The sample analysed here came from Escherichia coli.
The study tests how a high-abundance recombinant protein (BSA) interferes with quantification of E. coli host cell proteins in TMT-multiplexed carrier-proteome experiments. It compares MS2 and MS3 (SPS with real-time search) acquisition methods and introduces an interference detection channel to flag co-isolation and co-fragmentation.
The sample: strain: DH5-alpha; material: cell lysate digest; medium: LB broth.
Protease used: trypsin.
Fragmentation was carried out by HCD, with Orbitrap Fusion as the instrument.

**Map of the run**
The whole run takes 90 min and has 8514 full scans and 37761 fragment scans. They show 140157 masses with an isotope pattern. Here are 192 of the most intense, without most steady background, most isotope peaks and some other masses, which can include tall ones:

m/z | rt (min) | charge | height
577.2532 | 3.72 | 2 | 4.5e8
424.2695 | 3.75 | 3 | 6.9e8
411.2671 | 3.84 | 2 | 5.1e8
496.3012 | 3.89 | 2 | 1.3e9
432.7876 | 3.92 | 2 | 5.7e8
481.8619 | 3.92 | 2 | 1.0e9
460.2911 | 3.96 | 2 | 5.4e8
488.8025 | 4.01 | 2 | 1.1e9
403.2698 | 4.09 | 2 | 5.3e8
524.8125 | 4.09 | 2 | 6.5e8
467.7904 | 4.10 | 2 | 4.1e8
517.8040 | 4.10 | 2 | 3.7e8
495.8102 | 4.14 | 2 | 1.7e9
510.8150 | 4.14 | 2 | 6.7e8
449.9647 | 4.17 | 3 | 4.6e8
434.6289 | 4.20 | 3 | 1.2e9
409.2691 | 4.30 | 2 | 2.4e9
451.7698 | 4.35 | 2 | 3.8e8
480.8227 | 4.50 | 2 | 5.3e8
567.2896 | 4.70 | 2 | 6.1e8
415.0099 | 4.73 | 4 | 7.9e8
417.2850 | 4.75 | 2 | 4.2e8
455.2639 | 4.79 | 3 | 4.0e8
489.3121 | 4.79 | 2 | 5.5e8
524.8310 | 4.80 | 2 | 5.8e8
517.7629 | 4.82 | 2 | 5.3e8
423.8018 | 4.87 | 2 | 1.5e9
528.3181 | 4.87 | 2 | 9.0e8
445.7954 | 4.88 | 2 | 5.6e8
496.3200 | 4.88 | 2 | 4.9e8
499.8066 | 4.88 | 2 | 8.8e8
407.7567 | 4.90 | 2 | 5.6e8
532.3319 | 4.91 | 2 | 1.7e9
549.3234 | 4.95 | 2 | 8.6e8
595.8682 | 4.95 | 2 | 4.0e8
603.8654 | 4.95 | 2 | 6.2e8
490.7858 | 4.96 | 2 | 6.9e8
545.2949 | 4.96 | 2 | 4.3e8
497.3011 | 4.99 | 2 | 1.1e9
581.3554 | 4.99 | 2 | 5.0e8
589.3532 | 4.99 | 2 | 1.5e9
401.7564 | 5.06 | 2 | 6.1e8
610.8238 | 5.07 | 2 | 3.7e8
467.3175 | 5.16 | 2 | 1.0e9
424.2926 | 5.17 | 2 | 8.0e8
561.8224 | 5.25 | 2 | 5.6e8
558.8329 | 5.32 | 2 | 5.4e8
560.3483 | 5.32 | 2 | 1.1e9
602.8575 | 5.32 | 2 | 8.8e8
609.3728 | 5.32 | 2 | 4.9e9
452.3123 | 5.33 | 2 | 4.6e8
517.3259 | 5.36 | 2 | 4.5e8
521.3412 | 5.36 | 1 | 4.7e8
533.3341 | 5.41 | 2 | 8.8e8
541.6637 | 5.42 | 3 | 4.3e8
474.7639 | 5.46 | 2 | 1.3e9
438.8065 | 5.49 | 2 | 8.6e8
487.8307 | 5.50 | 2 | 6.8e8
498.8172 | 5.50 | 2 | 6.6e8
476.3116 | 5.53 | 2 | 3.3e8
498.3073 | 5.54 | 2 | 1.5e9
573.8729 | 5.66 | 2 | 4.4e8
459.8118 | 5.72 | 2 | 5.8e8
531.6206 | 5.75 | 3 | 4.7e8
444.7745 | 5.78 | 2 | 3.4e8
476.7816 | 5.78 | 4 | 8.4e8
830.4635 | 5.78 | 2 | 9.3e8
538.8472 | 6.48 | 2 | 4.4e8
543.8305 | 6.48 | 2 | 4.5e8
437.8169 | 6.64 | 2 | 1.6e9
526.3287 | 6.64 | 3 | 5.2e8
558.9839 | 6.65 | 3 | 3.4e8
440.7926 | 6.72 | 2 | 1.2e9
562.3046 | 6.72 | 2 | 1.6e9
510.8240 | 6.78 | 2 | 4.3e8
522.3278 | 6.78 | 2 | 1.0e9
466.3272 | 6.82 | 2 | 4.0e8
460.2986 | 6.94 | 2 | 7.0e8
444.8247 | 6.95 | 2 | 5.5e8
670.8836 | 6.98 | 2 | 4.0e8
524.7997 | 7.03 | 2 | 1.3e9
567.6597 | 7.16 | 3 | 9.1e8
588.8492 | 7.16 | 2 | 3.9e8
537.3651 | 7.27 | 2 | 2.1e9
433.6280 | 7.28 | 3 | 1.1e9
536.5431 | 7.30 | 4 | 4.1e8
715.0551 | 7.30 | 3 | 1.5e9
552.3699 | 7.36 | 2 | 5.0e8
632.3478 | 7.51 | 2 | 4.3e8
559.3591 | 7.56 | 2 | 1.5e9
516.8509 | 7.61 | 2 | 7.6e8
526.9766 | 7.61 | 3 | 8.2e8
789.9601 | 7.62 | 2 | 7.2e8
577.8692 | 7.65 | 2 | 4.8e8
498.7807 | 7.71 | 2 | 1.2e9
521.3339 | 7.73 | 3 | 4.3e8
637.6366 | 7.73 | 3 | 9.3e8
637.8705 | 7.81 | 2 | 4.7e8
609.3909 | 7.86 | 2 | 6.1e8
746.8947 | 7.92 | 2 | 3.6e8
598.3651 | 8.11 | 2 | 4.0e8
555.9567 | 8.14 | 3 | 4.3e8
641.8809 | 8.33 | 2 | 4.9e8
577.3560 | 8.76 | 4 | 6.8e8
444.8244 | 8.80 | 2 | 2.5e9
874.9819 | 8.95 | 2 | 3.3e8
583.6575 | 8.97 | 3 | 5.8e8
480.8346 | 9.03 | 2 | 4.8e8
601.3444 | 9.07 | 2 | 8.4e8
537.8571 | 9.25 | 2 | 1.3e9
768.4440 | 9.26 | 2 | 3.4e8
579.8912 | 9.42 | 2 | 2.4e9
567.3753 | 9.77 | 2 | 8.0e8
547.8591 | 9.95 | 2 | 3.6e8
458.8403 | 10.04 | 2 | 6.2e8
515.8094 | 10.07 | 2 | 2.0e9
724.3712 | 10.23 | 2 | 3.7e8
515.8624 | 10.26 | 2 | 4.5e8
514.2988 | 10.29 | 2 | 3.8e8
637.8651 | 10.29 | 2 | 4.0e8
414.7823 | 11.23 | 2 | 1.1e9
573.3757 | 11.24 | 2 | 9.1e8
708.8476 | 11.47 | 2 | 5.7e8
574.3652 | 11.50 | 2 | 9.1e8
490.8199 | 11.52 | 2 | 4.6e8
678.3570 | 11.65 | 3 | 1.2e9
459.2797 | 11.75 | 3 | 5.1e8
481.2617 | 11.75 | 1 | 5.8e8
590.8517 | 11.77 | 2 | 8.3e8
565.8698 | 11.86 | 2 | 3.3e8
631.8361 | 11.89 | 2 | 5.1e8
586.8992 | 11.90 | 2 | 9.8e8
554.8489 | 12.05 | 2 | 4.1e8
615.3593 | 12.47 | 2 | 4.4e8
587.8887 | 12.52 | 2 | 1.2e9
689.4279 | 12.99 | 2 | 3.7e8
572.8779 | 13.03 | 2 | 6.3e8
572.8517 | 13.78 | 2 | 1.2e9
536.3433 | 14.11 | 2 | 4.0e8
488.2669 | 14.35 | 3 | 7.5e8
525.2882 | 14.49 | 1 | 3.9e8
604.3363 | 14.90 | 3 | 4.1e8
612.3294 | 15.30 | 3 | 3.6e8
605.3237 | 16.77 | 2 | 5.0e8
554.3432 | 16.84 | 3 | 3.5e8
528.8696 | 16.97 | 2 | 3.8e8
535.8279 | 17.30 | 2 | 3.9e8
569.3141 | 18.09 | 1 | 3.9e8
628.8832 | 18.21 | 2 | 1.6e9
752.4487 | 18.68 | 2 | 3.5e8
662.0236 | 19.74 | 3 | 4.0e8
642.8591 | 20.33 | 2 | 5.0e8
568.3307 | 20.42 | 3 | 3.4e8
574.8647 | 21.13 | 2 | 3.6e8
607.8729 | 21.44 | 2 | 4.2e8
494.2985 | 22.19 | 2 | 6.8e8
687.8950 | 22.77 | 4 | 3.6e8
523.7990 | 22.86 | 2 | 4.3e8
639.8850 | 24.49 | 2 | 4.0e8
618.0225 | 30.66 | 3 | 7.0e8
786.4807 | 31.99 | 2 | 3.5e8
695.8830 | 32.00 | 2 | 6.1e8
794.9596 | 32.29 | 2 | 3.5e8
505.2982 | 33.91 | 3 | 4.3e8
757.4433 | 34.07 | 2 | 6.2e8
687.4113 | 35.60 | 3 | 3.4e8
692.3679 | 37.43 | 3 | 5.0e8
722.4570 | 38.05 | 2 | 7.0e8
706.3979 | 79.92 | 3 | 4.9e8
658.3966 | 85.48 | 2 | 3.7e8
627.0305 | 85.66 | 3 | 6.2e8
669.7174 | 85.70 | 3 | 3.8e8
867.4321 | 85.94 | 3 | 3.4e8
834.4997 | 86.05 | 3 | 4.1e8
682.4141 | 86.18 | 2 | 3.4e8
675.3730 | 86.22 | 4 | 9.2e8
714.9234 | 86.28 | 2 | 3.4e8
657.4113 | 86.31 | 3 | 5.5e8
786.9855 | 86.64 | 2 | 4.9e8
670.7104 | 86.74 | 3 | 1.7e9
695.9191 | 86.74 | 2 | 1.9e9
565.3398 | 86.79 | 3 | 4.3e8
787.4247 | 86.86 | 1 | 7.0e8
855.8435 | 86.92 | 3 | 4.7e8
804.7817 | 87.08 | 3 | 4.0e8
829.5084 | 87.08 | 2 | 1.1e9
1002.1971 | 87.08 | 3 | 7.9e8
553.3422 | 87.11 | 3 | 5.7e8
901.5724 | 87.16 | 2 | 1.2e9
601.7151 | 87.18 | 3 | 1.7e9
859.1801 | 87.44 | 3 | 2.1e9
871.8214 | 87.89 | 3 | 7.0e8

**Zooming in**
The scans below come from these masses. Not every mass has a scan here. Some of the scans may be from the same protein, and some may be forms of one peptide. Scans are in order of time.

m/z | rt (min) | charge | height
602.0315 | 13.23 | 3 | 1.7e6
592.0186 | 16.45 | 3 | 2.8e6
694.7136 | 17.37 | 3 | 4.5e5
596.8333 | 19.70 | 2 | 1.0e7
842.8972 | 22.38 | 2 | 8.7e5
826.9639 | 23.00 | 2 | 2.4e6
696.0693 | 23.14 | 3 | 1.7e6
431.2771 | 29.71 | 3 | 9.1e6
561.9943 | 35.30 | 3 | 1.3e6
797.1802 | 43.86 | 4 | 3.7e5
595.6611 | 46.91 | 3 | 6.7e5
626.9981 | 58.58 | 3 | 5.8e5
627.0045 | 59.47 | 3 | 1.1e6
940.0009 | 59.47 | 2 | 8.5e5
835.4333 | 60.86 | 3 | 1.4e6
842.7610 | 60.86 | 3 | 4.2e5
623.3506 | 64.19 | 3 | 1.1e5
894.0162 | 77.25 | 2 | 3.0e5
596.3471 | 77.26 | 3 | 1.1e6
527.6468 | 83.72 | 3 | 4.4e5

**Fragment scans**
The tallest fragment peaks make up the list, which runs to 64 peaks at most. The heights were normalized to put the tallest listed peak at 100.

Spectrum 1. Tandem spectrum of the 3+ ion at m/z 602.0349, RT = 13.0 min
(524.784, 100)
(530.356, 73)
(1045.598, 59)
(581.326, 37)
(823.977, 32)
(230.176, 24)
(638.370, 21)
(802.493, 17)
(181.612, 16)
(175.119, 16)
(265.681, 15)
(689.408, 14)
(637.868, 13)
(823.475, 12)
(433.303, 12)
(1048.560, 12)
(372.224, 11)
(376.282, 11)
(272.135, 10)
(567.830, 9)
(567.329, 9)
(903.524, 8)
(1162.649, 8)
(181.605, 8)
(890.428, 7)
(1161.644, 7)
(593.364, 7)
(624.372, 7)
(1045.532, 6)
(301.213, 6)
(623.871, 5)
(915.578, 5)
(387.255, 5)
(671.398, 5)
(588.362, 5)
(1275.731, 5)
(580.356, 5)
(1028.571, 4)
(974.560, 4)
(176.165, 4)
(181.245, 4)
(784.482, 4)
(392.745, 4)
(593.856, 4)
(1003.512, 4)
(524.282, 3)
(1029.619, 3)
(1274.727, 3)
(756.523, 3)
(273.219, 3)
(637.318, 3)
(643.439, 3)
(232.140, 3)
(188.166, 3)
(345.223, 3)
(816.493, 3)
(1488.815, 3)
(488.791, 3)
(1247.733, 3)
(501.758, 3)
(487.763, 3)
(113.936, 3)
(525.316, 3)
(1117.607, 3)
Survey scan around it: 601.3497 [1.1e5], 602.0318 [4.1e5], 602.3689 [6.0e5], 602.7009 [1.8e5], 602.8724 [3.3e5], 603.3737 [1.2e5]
First choice: (tmt)-K(tmt)GEC(cam)DLIPGK(tmt)
Confidence: highly likely, 90%
From: Respiratory nitrate reductase 1 alpha chain (narG, P09152) (or a close relative)
Matched peaks: y_3 2+ = 265.681, y_1 = 376.282, b_3 2+ = 387.255, y_2 = 433.303, b_5 2+ = 524.784, y_3 = 530.356, b_6 2+ = 581.326, b_7 2+ = 637.868, y_4 = 643.439, y_5 = 756.523, b_5 = 1048.560, b_6 = 1161.644, b_6 isotope = 1162.649, b_7 = 1274.727, b_7 isotope = 1275.731

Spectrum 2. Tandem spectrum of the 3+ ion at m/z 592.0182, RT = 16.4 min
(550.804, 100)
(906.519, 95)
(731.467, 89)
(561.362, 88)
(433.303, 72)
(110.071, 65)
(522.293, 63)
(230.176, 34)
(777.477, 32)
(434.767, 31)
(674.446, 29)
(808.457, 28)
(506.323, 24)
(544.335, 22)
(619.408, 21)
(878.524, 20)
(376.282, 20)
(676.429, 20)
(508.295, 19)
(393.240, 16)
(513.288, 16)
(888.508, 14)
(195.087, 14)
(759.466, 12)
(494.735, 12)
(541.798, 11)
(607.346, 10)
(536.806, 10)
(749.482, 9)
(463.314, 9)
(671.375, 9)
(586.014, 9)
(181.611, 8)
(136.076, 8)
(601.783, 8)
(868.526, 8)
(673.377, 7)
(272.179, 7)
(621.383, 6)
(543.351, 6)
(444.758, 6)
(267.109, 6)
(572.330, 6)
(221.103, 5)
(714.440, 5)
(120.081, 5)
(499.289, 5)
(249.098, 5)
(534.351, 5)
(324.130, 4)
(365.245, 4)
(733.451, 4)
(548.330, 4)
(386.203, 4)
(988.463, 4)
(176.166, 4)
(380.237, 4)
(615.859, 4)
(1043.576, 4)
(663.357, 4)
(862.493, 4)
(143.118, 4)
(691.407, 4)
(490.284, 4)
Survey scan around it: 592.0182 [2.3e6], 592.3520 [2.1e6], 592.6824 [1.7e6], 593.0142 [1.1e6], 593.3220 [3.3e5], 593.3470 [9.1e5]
First choice: (tmt)-YLLGTEHGIQGK(tmt)
Confidence: almost certain, 99%
From: Respiratory nitrate reductase 1 alpha chain (narG, P09152)
Matched peaks: imm(H) = 110.071, imm(Y) = 136.076, int. HG = 195.087, int. EH-H2O = 249.098, int. EH = 267.109, int. EHG = 324.130, a_1 = 365.245, y_1 = 376.282, b_1 = 393.240, y_2 = 433.303, y_6 2+ = 434.767, y_7-H2O 2+ = 490.284, y_7 2+ = 499.289, b_2 = 506.323, b_7-H2O 2+ = 513.288, b_7 2+ = 522.293, b_8-H2O 2+ = 541.798, y_3-H2O = 543.351, y_3-NH3 = 544.335, b_8 2+ = 550.804, y_3 = 561.362, parent-H2O 3+ = 586.014, b_9 2+ = 607.346, b_3 = 619.408, b_10 2+ = 671.375, y_4 = 674.446, b_4 = 676.429, y_11 2+ = 691.407, y_5-NH3 = 714.440, y_5 = 731.467, a_5 = 749.482, b_5-H2O = 759.466, b_5 = 777.477, y_6 = 868.526, a_6 = 878.524, b_6-H2O = 888.508, b_6 = 906.519, b_7 = 1043.576

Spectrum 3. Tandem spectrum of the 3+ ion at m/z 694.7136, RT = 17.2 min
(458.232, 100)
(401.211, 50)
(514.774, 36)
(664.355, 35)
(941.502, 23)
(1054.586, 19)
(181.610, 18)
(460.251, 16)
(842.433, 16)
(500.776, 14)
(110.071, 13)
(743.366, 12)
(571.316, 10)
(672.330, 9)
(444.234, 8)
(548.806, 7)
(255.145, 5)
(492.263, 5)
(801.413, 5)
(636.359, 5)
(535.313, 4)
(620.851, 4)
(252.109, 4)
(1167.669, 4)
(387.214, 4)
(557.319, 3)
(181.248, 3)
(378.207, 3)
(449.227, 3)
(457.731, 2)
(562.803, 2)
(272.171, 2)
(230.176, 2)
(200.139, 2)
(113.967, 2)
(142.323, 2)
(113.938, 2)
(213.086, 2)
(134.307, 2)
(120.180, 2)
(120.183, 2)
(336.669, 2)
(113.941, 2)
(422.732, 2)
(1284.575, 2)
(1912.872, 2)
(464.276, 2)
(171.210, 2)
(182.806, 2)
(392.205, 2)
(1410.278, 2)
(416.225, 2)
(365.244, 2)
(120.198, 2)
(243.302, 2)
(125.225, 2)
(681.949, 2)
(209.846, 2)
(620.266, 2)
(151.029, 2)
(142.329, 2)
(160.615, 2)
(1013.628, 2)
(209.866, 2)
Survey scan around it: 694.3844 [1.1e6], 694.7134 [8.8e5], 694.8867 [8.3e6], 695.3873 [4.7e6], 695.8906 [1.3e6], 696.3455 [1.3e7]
First choice: (tmt)-YAAEHNIIVVAPDTSPR
Confidence: almost certain, 99%
From: S-formylglutathione hydrolase FrmB (frmB, Q8X5J5)
Matched peaks: imm(H) = 110.071, int. PD = 213.086, int. HN = 252.109, y_2-NH3 = 255.145, y_2 = 272.171, y_6 2+ = 336.669, a_1 = 365.244, b_5-H2O 2+ = 392.205, b_5 2+ = 401.211, b_6-H2O 2+ = 449.227, b_6 2+ = 458.232, y_4 = 460.251, b_2 = 464.276, b_7 2+ = 514.774, b_3 = 535.313, b_8-NH3 2+ = 562.803, b_8 2+ = 571.316, b_9 2+ = 620.851, a_4 = 636.359, b_4 = 664.355, y_6 = 672.330, y_7 = 743.366, b_5 = 801.413, y_8 = 842.433, y_9 = 941.502, y_10 = 1054.586, y_11 = 1167.669

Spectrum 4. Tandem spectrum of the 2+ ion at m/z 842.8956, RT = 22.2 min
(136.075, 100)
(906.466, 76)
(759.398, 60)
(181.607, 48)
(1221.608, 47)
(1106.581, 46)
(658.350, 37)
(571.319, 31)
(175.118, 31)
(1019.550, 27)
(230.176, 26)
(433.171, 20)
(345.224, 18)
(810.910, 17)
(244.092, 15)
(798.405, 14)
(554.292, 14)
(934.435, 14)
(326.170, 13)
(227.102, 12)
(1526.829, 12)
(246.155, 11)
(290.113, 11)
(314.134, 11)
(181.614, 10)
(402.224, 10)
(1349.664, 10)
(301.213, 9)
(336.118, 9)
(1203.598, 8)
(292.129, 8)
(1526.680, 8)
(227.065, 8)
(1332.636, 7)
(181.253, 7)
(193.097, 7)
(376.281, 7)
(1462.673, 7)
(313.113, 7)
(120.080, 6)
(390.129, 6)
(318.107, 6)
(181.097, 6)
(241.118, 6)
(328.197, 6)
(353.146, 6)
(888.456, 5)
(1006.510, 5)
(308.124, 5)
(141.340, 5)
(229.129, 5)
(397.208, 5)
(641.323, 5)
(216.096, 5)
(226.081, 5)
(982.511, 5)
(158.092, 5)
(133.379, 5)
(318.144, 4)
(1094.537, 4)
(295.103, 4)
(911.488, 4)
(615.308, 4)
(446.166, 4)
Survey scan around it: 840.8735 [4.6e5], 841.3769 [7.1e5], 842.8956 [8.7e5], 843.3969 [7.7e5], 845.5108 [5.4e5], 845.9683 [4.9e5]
First choice: unknown

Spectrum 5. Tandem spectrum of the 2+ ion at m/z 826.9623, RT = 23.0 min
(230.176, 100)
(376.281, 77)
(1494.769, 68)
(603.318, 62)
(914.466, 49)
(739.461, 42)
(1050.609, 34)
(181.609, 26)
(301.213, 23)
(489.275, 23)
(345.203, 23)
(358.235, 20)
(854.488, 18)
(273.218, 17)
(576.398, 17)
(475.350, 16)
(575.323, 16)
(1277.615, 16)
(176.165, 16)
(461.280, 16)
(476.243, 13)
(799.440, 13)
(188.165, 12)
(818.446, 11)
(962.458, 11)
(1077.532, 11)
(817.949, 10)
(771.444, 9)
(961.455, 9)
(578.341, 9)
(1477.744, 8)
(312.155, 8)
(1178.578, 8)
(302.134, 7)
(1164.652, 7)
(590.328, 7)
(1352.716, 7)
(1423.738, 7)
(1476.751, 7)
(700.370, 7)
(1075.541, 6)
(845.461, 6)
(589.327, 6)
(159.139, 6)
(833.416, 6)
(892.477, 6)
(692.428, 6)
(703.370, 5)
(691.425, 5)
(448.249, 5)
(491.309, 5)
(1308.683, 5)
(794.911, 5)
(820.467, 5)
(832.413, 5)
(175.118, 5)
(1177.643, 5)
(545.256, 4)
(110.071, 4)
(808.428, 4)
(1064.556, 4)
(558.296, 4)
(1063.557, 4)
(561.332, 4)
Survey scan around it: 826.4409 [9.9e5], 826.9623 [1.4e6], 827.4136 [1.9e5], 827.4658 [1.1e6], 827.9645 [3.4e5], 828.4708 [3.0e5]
First choice: (tmt)-AGMNPVDYTVK(tmt)
Confidence: almost certain, 99%
From: Respiratory nitrate reductase 1 alpha chain (narG, P09152)
Matched peaks: a_1 = 273.218, b_1 = 301.213, b_2 = 358.235, y_1 = 376.281, a_3 = 461.280, y_2 = 475.350, b_3 = 489.275, a_4 = 575.323, y_3 = 576.398, b_4 = 603.318, b_5 = 700.370, y_4 = 739.461, a_6 = 771.444, b_6 = 799.440, parent-H2O 2+ = 817.949, parent-NH3 2+ = 818.446, y_5 = 854.488, b_7 = 914.466, y_7 = 1050.609, b_8 = 1077.532, y_8 = 1164.652, b_9 = 1178.578, y_10 = 1352.716

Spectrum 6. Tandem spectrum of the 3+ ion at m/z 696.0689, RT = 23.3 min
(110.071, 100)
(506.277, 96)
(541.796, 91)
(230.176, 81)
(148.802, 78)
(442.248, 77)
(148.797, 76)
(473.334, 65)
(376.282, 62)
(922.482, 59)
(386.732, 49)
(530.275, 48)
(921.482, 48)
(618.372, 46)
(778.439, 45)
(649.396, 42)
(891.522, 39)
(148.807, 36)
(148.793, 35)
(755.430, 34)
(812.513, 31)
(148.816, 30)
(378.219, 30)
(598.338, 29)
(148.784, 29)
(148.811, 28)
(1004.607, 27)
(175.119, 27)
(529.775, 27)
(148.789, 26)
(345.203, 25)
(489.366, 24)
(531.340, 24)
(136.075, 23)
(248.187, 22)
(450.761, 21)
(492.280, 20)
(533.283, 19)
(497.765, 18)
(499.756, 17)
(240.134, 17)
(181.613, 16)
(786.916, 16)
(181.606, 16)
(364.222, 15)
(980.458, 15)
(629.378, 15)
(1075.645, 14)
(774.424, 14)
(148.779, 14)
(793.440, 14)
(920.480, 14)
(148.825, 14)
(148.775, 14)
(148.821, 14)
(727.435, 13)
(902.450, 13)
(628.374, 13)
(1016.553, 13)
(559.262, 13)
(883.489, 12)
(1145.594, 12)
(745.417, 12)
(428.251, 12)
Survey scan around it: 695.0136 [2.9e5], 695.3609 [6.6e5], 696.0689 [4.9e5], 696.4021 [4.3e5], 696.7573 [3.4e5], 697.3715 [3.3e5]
First choice: (tmt)-TTVSHQQALLEC(cam)LK(tmt)
Confidence: almost certain, 99%
From: Divalent-cation tolerance protein CutA (cutA, P69489)
Matched peaks: imm(H) = 110.071, y_1 = 376.282, b_5 2+ = 378.219, b_6 2+ = 442.248, y_2 = 489.366, b_7-NH3 2+ = 497.765, b_7 2+ = 506.277, b_3 = 531.340, b_8-NH3 2+ = 533.283, b_8 2+ = 541.796, b_9 2+ = 598.338, b_4 = 618.372, y_3 = 649.396, a_5 = 727.435, b_5 = 755.430, y_4 = 778.439, b_6 = 883.489, y_5 = 891.522, y_6 = 1004.607, y_7 = 1075.645

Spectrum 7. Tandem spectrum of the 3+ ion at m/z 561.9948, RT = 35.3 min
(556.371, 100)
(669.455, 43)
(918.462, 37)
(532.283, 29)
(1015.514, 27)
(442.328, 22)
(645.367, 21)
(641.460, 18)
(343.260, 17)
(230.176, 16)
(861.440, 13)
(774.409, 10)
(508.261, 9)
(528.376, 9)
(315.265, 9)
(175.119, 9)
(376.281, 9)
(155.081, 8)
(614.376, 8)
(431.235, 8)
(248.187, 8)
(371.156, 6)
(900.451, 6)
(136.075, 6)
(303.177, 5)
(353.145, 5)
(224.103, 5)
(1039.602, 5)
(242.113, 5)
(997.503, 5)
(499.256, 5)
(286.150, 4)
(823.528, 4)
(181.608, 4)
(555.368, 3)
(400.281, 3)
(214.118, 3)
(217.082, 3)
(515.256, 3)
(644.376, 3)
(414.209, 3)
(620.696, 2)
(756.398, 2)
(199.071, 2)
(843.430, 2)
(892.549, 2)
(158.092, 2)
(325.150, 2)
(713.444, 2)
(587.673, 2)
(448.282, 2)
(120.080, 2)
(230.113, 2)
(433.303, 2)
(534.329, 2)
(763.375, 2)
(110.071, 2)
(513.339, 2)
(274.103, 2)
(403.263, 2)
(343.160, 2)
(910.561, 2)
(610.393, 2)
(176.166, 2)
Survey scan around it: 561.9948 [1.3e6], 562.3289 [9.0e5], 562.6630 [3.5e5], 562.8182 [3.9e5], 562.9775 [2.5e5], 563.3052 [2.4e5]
First choice: (tmt)-IVNLPGSEITQQR
Confidence: almost certain, 99%
From: Respiratory nitrate reductase 1 alpha chain (narG, P09152)
Matched peaks: int. PG = 155.081, y_1-NH3 = 158.092, y_1 = 175.119, int. SE-H2O = 199.071, int. VN = 214.118, int. SE = 217.082, int. PGS-H2O = 224.103, int. TQ = 230.113, int. PGS = 242.113, int. GSE = 274.103, y_2-NH3 = 286.150, y_2 = 303.177, int. PGSE = 371.156, y_3-NH3 = 414.209, y_3 = 431.235, y_9-H2O 2+ = 499.256, y_9 2+ = 508.261, y_4-NH3 = 515.256, y_4 = 532.283, y_5 = 645.367, b_4 = 669.455, y_6-H2O = 756.398, y_6 = 774.409, b_6 = 823.528, y_7-H2O = 843.430, y_7 = 861.440, b_7-H2O = 892.549, y_8-H2O = 900.451, b_7 = 910.561, y_8 = 918.462, y_9-H2O = 997.503, y_9 = 1015.514, b_8 = 1039.602

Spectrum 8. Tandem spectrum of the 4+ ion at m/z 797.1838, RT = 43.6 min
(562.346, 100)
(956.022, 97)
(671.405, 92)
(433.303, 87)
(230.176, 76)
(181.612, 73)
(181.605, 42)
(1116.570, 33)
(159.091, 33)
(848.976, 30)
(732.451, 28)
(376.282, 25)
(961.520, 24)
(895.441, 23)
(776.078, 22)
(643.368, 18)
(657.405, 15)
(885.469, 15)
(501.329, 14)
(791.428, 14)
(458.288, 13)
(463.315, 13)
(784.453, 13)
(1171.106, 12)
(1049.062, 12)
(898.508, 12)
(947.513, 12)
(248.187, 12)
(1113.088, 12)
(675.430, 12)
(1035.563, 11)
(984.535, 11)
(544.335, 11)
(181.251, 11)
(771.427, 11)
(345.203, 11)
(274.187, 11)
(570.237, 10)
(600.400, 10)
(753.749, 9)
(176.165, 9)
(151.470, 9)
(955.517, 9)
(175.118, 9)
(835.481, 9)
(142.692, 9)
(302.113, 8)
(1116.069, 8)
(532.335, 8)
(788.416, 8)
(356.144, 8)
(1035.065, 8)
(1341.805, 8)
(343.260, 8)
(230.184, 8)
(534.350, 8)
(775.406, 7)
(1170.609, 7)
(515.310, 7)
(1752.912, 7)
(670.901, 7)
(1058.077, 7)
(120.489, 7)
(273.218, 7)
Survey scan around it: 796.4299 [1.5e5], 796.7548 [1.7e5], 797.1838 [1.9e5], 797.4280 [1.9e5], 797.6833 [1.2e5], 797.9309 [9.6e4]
First choice: (tmt)-DLGQQGGVK(tmt)PEEVDWQDNGLEGK(tmt)
Confidence: almost certain, 99%
From: Respiratory nitrate reductase 1 alpha chain (narG, P09152)
Matched peaks: imm(W) = 159.091, b_1 = 345.203, y_1 = 376.282, y_2 = 433.303, b_2 = 458.288, b_3 = 515.310, y_3-H2O = 544.335, y_3 = 562.346, b_4 = 643.368, b_9 2+ = 671.405, y_4 = 675.430, y_5 = 732.451, b_5 = 771.427, b_11 2+ = 784.453, b_12 2+ = 848.976, b_7 = 885.469, b_13 2+ = 898.508, b_14-NH3 2+ = 947.513, b_14 2+ = 956.022, y_7 = 961.520, b_8 = 984.535, b_15 2+ = 1049.062, b_16 2+ = 1113.088, b_17 2+ = 1170.609, y_17-NH3 2+ = 1171.106, b_9 = 1341.805

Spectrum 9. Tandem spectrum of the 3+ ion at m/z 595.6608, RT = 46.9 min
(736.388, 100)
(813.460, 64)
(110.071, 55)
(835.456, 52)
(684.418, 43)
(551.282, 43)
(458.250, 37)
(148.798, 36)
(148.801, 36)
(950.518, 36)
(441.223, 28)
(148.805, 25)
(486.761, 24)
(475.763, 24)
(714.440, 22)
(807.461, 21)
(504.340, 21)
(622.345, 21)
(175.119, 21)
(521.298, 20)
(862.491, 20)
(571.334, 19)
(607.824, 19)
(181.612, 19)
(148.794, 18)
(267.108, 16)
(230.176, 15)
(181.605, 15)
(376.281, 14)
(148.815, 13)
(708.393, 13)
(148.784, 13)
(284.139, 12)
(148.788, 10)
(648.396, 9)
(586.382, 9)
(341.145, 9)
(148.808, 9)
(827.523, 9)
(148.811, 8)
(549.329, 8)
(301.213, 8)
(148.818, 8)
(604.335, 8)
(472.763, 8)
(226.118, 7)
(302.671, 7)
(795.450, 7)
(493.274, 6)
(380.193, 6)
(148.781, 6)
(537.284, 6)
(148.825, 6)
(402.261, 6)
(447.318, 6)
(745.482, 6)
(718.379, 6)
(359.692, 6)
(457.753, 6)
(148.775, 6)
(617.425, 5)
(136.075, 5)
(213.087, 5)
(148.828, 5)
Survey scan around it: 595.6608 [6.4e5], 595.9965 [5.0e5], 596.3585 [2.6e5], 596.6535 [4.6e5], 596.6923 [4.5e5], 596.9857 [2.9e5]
First choice: (tmt)-AGYTNVHELIPWR
Confidence: almost certain, 99%
From: Respiratory nitrate reductase 1 alpha chain (narG, P09152) (or a close relative)
Matched peaks: imm(H) = 110.071, imm(Y) = 136.075, y_1 = 175.119, int. HE = 267.108, int. PW = 284.139, b_1 = 301.213, int. HEL = 380.193, y_3-NH3 = 441.223, y_3 = 458.250, y_7 2+ = 475.763, b_7 2+ = 486.761, b_3 = 521.298, b_8 2+ = 551.282, y_4 = 571.334, b_4-H2O = 604.335, b_9 2+ = 607.824, b_4 = 622.345, y_5 = 684.418, a_5 = 708.393, b_5-H2O = 718.379, b_5 = 736.388, y_6-H2O = 795.450, a_6 = 807.461, y_6 = 813.460, b_6 = 835.456, y_7 = 950.518

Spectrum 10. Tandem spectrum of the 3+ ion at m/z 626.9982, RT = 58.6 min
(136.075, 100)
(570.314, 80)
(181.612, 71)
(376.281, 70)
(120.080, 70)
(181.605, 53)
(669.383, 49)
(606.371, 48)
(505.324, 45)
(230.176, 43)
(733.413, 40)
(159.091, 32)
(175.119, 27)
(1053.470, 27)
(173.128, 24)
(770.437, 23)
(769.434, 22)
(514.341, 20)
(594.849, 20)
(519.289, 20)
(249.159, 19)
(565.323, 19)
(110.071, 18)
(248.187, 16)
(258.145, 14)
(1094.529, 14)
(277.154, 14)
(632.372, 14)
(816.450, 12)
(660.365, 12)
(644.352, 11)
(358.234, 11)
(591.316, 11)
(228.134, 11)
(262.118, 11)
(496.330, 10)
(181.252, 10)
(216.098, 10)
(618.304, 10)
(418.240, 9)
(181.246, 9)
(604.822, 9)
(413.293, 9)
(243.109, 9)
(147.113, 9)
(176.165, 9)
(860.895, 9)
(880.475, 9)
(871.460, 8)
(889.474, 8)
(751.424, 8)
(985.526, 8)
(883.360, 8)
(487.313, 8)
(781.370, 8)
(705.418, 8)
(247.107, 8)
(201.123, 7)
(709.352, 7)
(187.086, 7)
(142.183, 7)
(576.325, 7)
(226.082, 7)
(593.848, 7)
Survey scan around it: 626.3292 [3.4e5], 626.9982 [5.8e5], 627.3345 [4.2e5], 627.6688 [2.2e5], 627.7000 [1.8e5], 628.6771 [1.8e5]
First choice: (tmt)-AYTPAWAEQITGVSR
Confidence: highly likely, 90%
From: Respiratory nitrate reductase 1 alpha chain (narG, P09152)
Matched peaks: imm(Y) = 136.075, imm(W) = 159.091, y_1 = 175.119, int. TGV = 258.145, y_4 = 418.240, y_5 = 519.289, b_3 = 565.323, y_6 = 632.372, b_4-H2O = 644.352, a_5 = 705.418, b_5 = 733.413, y_8-H2O = 871.460, y_8 = 889.474

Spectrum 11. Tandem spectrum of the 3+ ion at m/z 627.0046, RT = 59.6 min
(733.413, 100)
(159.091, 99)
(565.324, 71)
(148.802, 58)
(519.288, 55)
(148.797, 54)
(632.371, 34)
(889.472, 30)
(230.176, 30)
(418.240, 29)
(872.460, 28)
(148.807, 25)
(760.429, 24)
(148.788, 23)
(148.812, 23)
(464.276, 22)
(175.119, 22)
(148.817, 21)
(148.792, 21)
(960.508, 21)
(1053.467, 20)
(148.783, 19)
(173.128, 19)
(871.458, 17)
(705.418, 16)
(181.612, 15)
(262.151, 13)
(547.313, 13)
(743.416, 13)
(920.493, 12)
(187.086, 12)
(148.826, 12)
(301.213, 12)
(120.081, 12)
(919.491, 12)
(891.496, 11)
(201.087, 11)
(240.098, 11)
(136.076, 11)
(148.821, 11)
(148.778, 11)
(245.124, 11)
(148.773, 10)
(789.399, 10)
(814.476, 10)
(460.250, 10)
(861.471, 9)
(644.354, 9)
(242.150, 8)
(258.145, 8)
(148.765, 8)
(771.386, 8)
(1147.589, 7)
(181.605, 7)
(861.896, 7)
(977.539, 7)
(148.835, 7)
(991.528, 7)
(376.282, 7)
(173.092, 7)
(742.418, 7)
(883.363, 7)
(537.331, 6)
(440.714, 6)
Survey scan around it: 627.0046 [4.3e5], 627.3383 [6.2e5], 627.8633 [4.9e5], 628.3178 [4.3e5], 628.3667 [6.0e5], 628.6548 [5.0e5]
Same precursor as scan 10. Recurring here: scan 10's b_5, y_1, y_4, y_5, y_6 and y_8.
First choice: (tmt)-AYTPAWAEQITGVSR
Confidence: almost certain, 99%
From: Respiratory nitrate reductase 1 alpha chain (narG, P09152)
Matched peaks: imm(Y) = 136.076, imm(W) = 159.091, int. AE-CO = 173.092, y_1 = 175.119, int. AE = 201.087, int. QI = 242.150, y_2-NH3 = 245.124, int. TGV = 258.145, y_2 = 262.151, y_4 = 418.240, y_5 = 519.288, y_6 = 632.371, b_4-H2O = 644.354, b_5 = 733.413, y_7-H2O = 742.418, y_7 = 760.429, y_8-H2O = 871.458, y_8 = 889.472, a_6 = 891.496, b_6 = 919.491, b_6 isotope = 920.493, y_9 = 960.508

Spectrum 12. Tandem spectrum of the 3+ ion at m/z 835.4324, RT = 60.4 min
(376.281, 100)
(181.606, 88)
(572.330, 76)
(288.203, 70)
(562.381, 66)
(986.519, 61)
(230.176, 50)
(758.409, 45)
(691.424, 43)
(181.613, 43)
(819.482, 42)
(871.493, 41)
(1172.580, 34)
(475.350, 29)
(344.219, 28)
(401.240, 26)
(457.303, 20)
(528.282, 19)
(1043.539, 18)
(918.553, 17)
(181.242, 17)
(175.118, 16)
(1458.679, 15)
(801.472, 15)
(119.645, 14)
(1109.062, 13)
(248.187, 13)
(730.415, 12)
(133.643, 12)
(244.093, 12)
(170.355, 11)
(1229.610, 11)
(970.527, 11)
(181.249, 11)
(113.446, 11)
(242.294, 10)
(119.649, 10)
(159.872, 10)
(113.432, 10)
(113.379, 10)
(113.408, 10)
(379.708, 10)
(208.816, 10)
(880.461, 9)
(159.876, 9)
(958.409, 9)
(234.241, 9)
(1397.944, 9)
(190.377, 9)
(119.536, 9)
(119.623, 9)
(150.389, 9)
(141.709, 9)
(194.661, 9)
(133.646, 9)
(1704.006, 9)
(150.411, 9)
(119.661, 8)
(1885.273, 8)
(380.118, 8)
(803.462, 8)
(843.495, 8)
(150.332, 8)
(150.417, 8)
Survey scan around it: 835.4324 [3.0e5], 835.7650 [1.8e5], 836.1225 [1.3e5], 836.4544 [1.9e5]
First choice: (tmt)-NIDWLDGEGNDQVQESVK(tmt)
Confidence: almost certain, 99%
From: Respiratory nitrate reductase 1 alpha chain (narG, P09152)
Matched peaks: int. DQ = 244.093, b_1 = 344.219, y_1 = 376.281, y_5-H2O 2+ = 401.240, b_2 = 457.303, y_2 = 475.350, int. IDWL = 528.282, y_3 = 562.381, b_3 = 572.330, y_4 = 691.424, a_4 = 730.415, b_4 = 758.409, y_5-H2O = 801.472, y_5 = 819.482, a_5 = 843.495, b_5 = 871.493, y_6 = 918.553, b_6 = 986.519, b_7 = 1043.539, b_8 = 1172.580, b_9 = 1229.610, b_11 = 1458.679

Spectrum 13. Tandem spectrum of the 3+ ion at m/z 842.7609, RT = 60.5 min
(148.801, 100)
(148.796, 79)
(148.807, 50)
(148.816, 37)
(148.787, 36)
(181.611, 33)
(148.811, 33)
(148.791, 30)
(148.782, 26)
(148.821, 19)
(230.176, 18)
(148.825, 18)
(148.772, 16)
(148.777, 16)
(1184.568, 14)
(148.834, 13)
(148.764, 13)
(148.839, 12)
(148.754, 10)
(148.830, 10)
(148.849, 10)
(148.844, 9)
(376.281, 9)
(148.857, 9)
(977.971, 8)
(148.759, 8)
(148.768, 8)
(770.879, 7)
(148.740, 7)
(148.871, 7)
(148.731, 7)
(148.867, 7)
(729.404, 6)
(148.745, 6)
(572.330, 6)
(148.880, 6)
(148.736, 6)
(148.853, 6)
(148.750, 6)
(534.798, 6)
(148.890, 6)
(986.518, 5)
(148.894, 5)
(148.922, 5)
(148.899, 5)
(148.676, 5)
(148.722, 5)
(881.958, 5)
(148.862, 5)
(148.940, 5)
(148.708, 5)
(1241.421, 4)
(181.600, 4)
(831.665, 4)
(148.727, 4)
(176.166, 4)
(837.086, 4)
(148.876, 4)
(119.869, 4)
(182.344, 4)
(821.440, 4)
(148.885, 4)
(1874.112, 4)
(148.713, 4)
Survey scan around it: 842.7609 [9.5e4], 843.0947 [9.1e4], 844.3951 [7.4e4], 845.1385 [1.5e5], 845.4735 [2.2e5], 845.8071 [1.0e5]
First choice: unknown

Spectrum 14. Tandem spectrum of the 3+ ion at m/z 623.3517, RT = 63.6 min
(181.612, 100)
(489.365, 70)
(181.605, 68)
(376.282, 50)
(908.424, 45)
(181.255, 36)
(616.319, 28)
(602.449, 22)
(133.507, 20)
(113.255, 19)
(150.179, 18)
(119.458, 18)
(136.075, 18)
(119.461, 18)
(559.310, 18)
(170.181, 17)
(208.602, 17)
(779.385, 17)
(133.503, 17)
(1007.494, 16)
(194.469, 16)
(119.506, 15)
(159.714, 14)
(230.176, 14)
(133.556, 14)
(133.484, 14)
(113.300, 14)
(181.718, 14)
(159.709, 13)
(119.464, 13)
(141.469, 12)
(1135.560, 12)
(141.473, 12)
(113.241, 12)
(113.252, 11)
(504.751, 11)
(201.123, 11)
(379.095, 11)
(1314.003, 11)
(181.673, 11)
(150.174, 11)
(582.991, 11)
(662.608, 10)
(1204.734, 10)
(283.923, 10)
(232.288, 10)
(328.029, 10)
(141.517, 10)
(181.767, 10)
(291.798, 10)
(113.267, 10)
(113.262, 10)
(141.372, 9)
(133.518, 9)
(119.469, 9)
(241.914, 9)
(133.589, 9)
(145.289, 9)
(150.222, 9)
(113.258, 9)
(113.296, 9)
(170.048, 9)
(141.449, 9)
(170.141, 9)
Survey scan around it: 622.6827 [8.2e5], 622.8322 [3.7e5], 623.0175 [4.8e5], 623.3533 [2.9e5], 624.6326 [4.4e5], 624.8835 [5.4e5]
First choice: (tmt)-EQEYEVQMILK(tmt)
Confidence: almost certain, 99%
From: Divalent-cation tolerance protein CutA (cutA, P69489)
Matched peaks: imm(Y) = 136.075, y_1 = 376.282, y_2 = 489.365, y_3 = 602.449, b_3 = 616.319, b_4 = 779.385, b_5 = 908.424, b_6 = 1007.494, b_7 = 1135.560

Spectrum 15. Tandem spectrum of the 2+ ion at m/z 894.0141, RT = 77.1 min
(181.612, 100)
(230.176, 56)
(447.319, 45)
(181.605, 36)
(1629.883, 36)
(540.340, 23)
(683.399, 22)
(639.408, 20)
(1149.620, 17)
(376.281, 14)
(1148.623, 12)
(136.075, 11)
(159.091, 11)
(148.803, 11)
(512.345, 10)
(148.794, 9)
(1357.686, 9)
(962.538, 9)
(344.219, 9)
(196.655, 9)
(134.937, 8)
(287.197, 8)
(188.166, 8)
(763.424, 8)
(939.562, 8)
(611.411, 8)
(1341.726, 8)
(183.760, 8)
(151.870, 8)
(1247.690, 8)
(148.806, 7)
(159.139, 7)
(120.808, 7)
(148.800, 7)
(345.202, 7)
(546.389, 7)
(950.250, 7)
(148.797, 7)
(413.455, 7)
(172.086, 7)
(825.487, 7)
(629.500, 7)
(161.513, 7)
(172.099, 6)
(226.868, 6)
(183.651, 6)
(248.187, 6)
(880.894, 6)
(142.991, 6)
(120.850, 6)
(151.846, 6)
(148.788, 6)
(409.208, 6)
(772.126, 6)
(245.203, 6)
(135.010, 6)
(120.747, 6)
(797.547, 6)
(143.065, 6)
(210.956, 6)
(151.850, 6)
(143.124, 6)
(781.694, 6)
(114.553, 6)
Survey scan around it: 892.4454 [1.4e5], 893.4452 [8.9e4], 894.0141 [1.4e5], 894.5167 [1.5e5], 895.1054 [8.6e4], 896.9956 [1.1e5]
First choice: (tmt)-GGPVVWLSEADAK(tmt)
Confidence: almost certain, 99%
From: Respiratory nitrate reductase 1 alpha chain (narG, P09152)
Matched peaks: imm(W) = 159.091, b_1 = 287.197, b_2 = 344.219, y_1 = 376.281, y_2 = 447.319, a_4 = 512.345, b_4 = 540.340, a_5 = 611.411, b_5 = 639.408, b_6 = 825.487, y_7 = 962.538, y_8 = 1148.623, y_8 isotope = 1149.620, y_9 = 1247.690

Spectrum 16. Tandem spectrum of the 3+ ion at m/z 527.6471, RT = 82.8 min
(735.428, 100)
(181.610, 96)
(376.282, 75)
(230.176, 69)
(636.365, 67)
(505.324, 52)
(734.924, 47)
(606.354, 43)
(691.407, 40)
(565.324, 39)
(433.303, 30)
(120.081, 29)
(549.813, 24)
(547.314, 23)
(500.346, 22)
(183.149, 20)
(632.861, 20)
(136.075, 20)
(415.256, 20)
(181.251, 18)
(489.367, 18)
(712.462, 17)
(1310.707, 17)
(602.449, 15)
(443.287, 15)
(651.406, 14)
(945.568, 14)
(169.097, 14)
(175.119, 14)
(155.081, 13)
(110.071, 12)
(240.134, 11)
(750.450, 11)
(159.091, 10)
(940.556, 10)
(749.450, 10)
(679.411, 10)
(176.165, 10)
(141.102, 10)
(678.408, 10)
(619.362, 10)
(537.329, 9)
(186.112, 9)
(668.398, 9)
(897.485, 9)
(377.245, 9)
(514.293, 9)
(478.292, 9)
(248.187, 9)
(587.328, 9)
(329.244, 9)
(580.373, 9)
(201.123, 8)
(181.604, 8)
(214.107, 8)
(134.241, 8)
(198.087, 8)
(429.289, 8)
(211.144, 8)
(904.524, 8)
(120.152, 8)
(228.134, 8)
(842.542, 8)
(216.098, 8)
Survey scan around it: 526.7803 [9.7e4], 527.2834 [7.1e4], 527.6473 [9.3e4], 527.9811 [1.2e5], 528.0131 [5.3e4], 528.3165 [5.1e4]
First choice: (tmt)-FTSIGPLMEK(tmt)
Confidence: almost certain, 99%
From: Respiratory nitrate reductase 1 alpha chain (narG, P09152)
Matched peaks: imm(F) = 120.081, y_1 = 376.282, b_1 = 377.245, b_2 = 478.292, y_2 = 505.324, a_3 = 537.329, b_3-H2O = 547.314, b_3 = 565.324, y_3 = 636.365, b_4 = 678.408, b_5 = 735.428, y_4 = 749.450, b_7 = 945.568

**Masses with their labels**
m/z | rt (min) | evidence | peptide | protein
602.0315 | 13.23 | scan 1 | (tmt)-K(tmt)GEC(cam)DLIPGK(tmt) | narG (or a close relative)
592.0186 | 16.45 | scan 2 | (tmt)-YLLGTEHGIQGK(tmt) | narG
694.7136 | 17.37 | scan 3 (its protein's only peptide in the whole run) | (tmt)-YAAEHNIIVVAPDTSPR | frmB (rests on one peptide)
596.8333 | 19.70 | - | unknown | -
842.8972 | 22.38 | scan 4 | unknown | -
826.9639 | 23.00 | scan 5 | (tmt)-AGMNPVDYTVK(tmt) | narG
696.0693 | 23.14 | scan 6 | (tmt)-TTVSHQQALLEC(cam)LK(tmt) | cutA
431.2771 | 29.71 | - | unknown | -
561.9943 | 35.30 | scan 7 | (tmt)-IVNLPGSEITQQR | narG
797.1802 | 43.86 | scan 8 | (tmt)-DLGQQGGVK(tmt)PEEVDWQDNGLEGK(tmt) | narG
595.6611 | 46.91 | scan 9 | (tmt)-AGYTNVHELIPWR | narG (or a close relative)
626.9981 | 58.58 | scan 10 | (tmt)-AYTPAWAEQITGVSR | narG
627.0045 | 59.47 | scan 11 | (tmt)-AYTPAWAEQITGVSR | narG
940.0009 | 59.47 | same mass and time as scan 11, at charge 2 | (tmt)-AYTPAWAEQITGVSR | narG
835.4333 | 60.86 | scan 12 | (tmt)-NIDWLDGEGNDQVQESVK(tmt) | narG
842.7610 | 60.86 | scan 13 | unknown | -
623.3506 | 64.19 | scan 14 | (tmt)-EQEYEVQMILK(tmt) | cutA
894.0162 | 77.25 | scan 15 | (tmt)-GGPVVWLSEADAK(tmt) | narG
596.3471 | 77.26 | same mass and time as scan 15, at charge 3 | (tmt)-GGPVVWLSEADAK(tmt) | narG
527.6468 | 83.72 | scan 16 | (tmt)-FTSIGPLMEK(tmt) | narG

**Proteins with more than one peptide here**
- Scans 1, 2, 5, 7, 8, 9, 10, 11, 12, 15 and 16: 10 peptides of Respiratory nitrate reductase 1 alpha chain (narG, P09152). These scans cover residues 502-516, 676-686, 731-765, 872-881, 900-909, 1025-1037, 1114-1126, 1169-1181 and 1230-1247 of its 1247 residues. 2 of the peptides could also come from a close relative.
- Scans 6 and 14: 2 peptides of Divalent-cation tolerance protein CutA (cutA, P69489). These scans cover residues 57-81 of its 112 residues.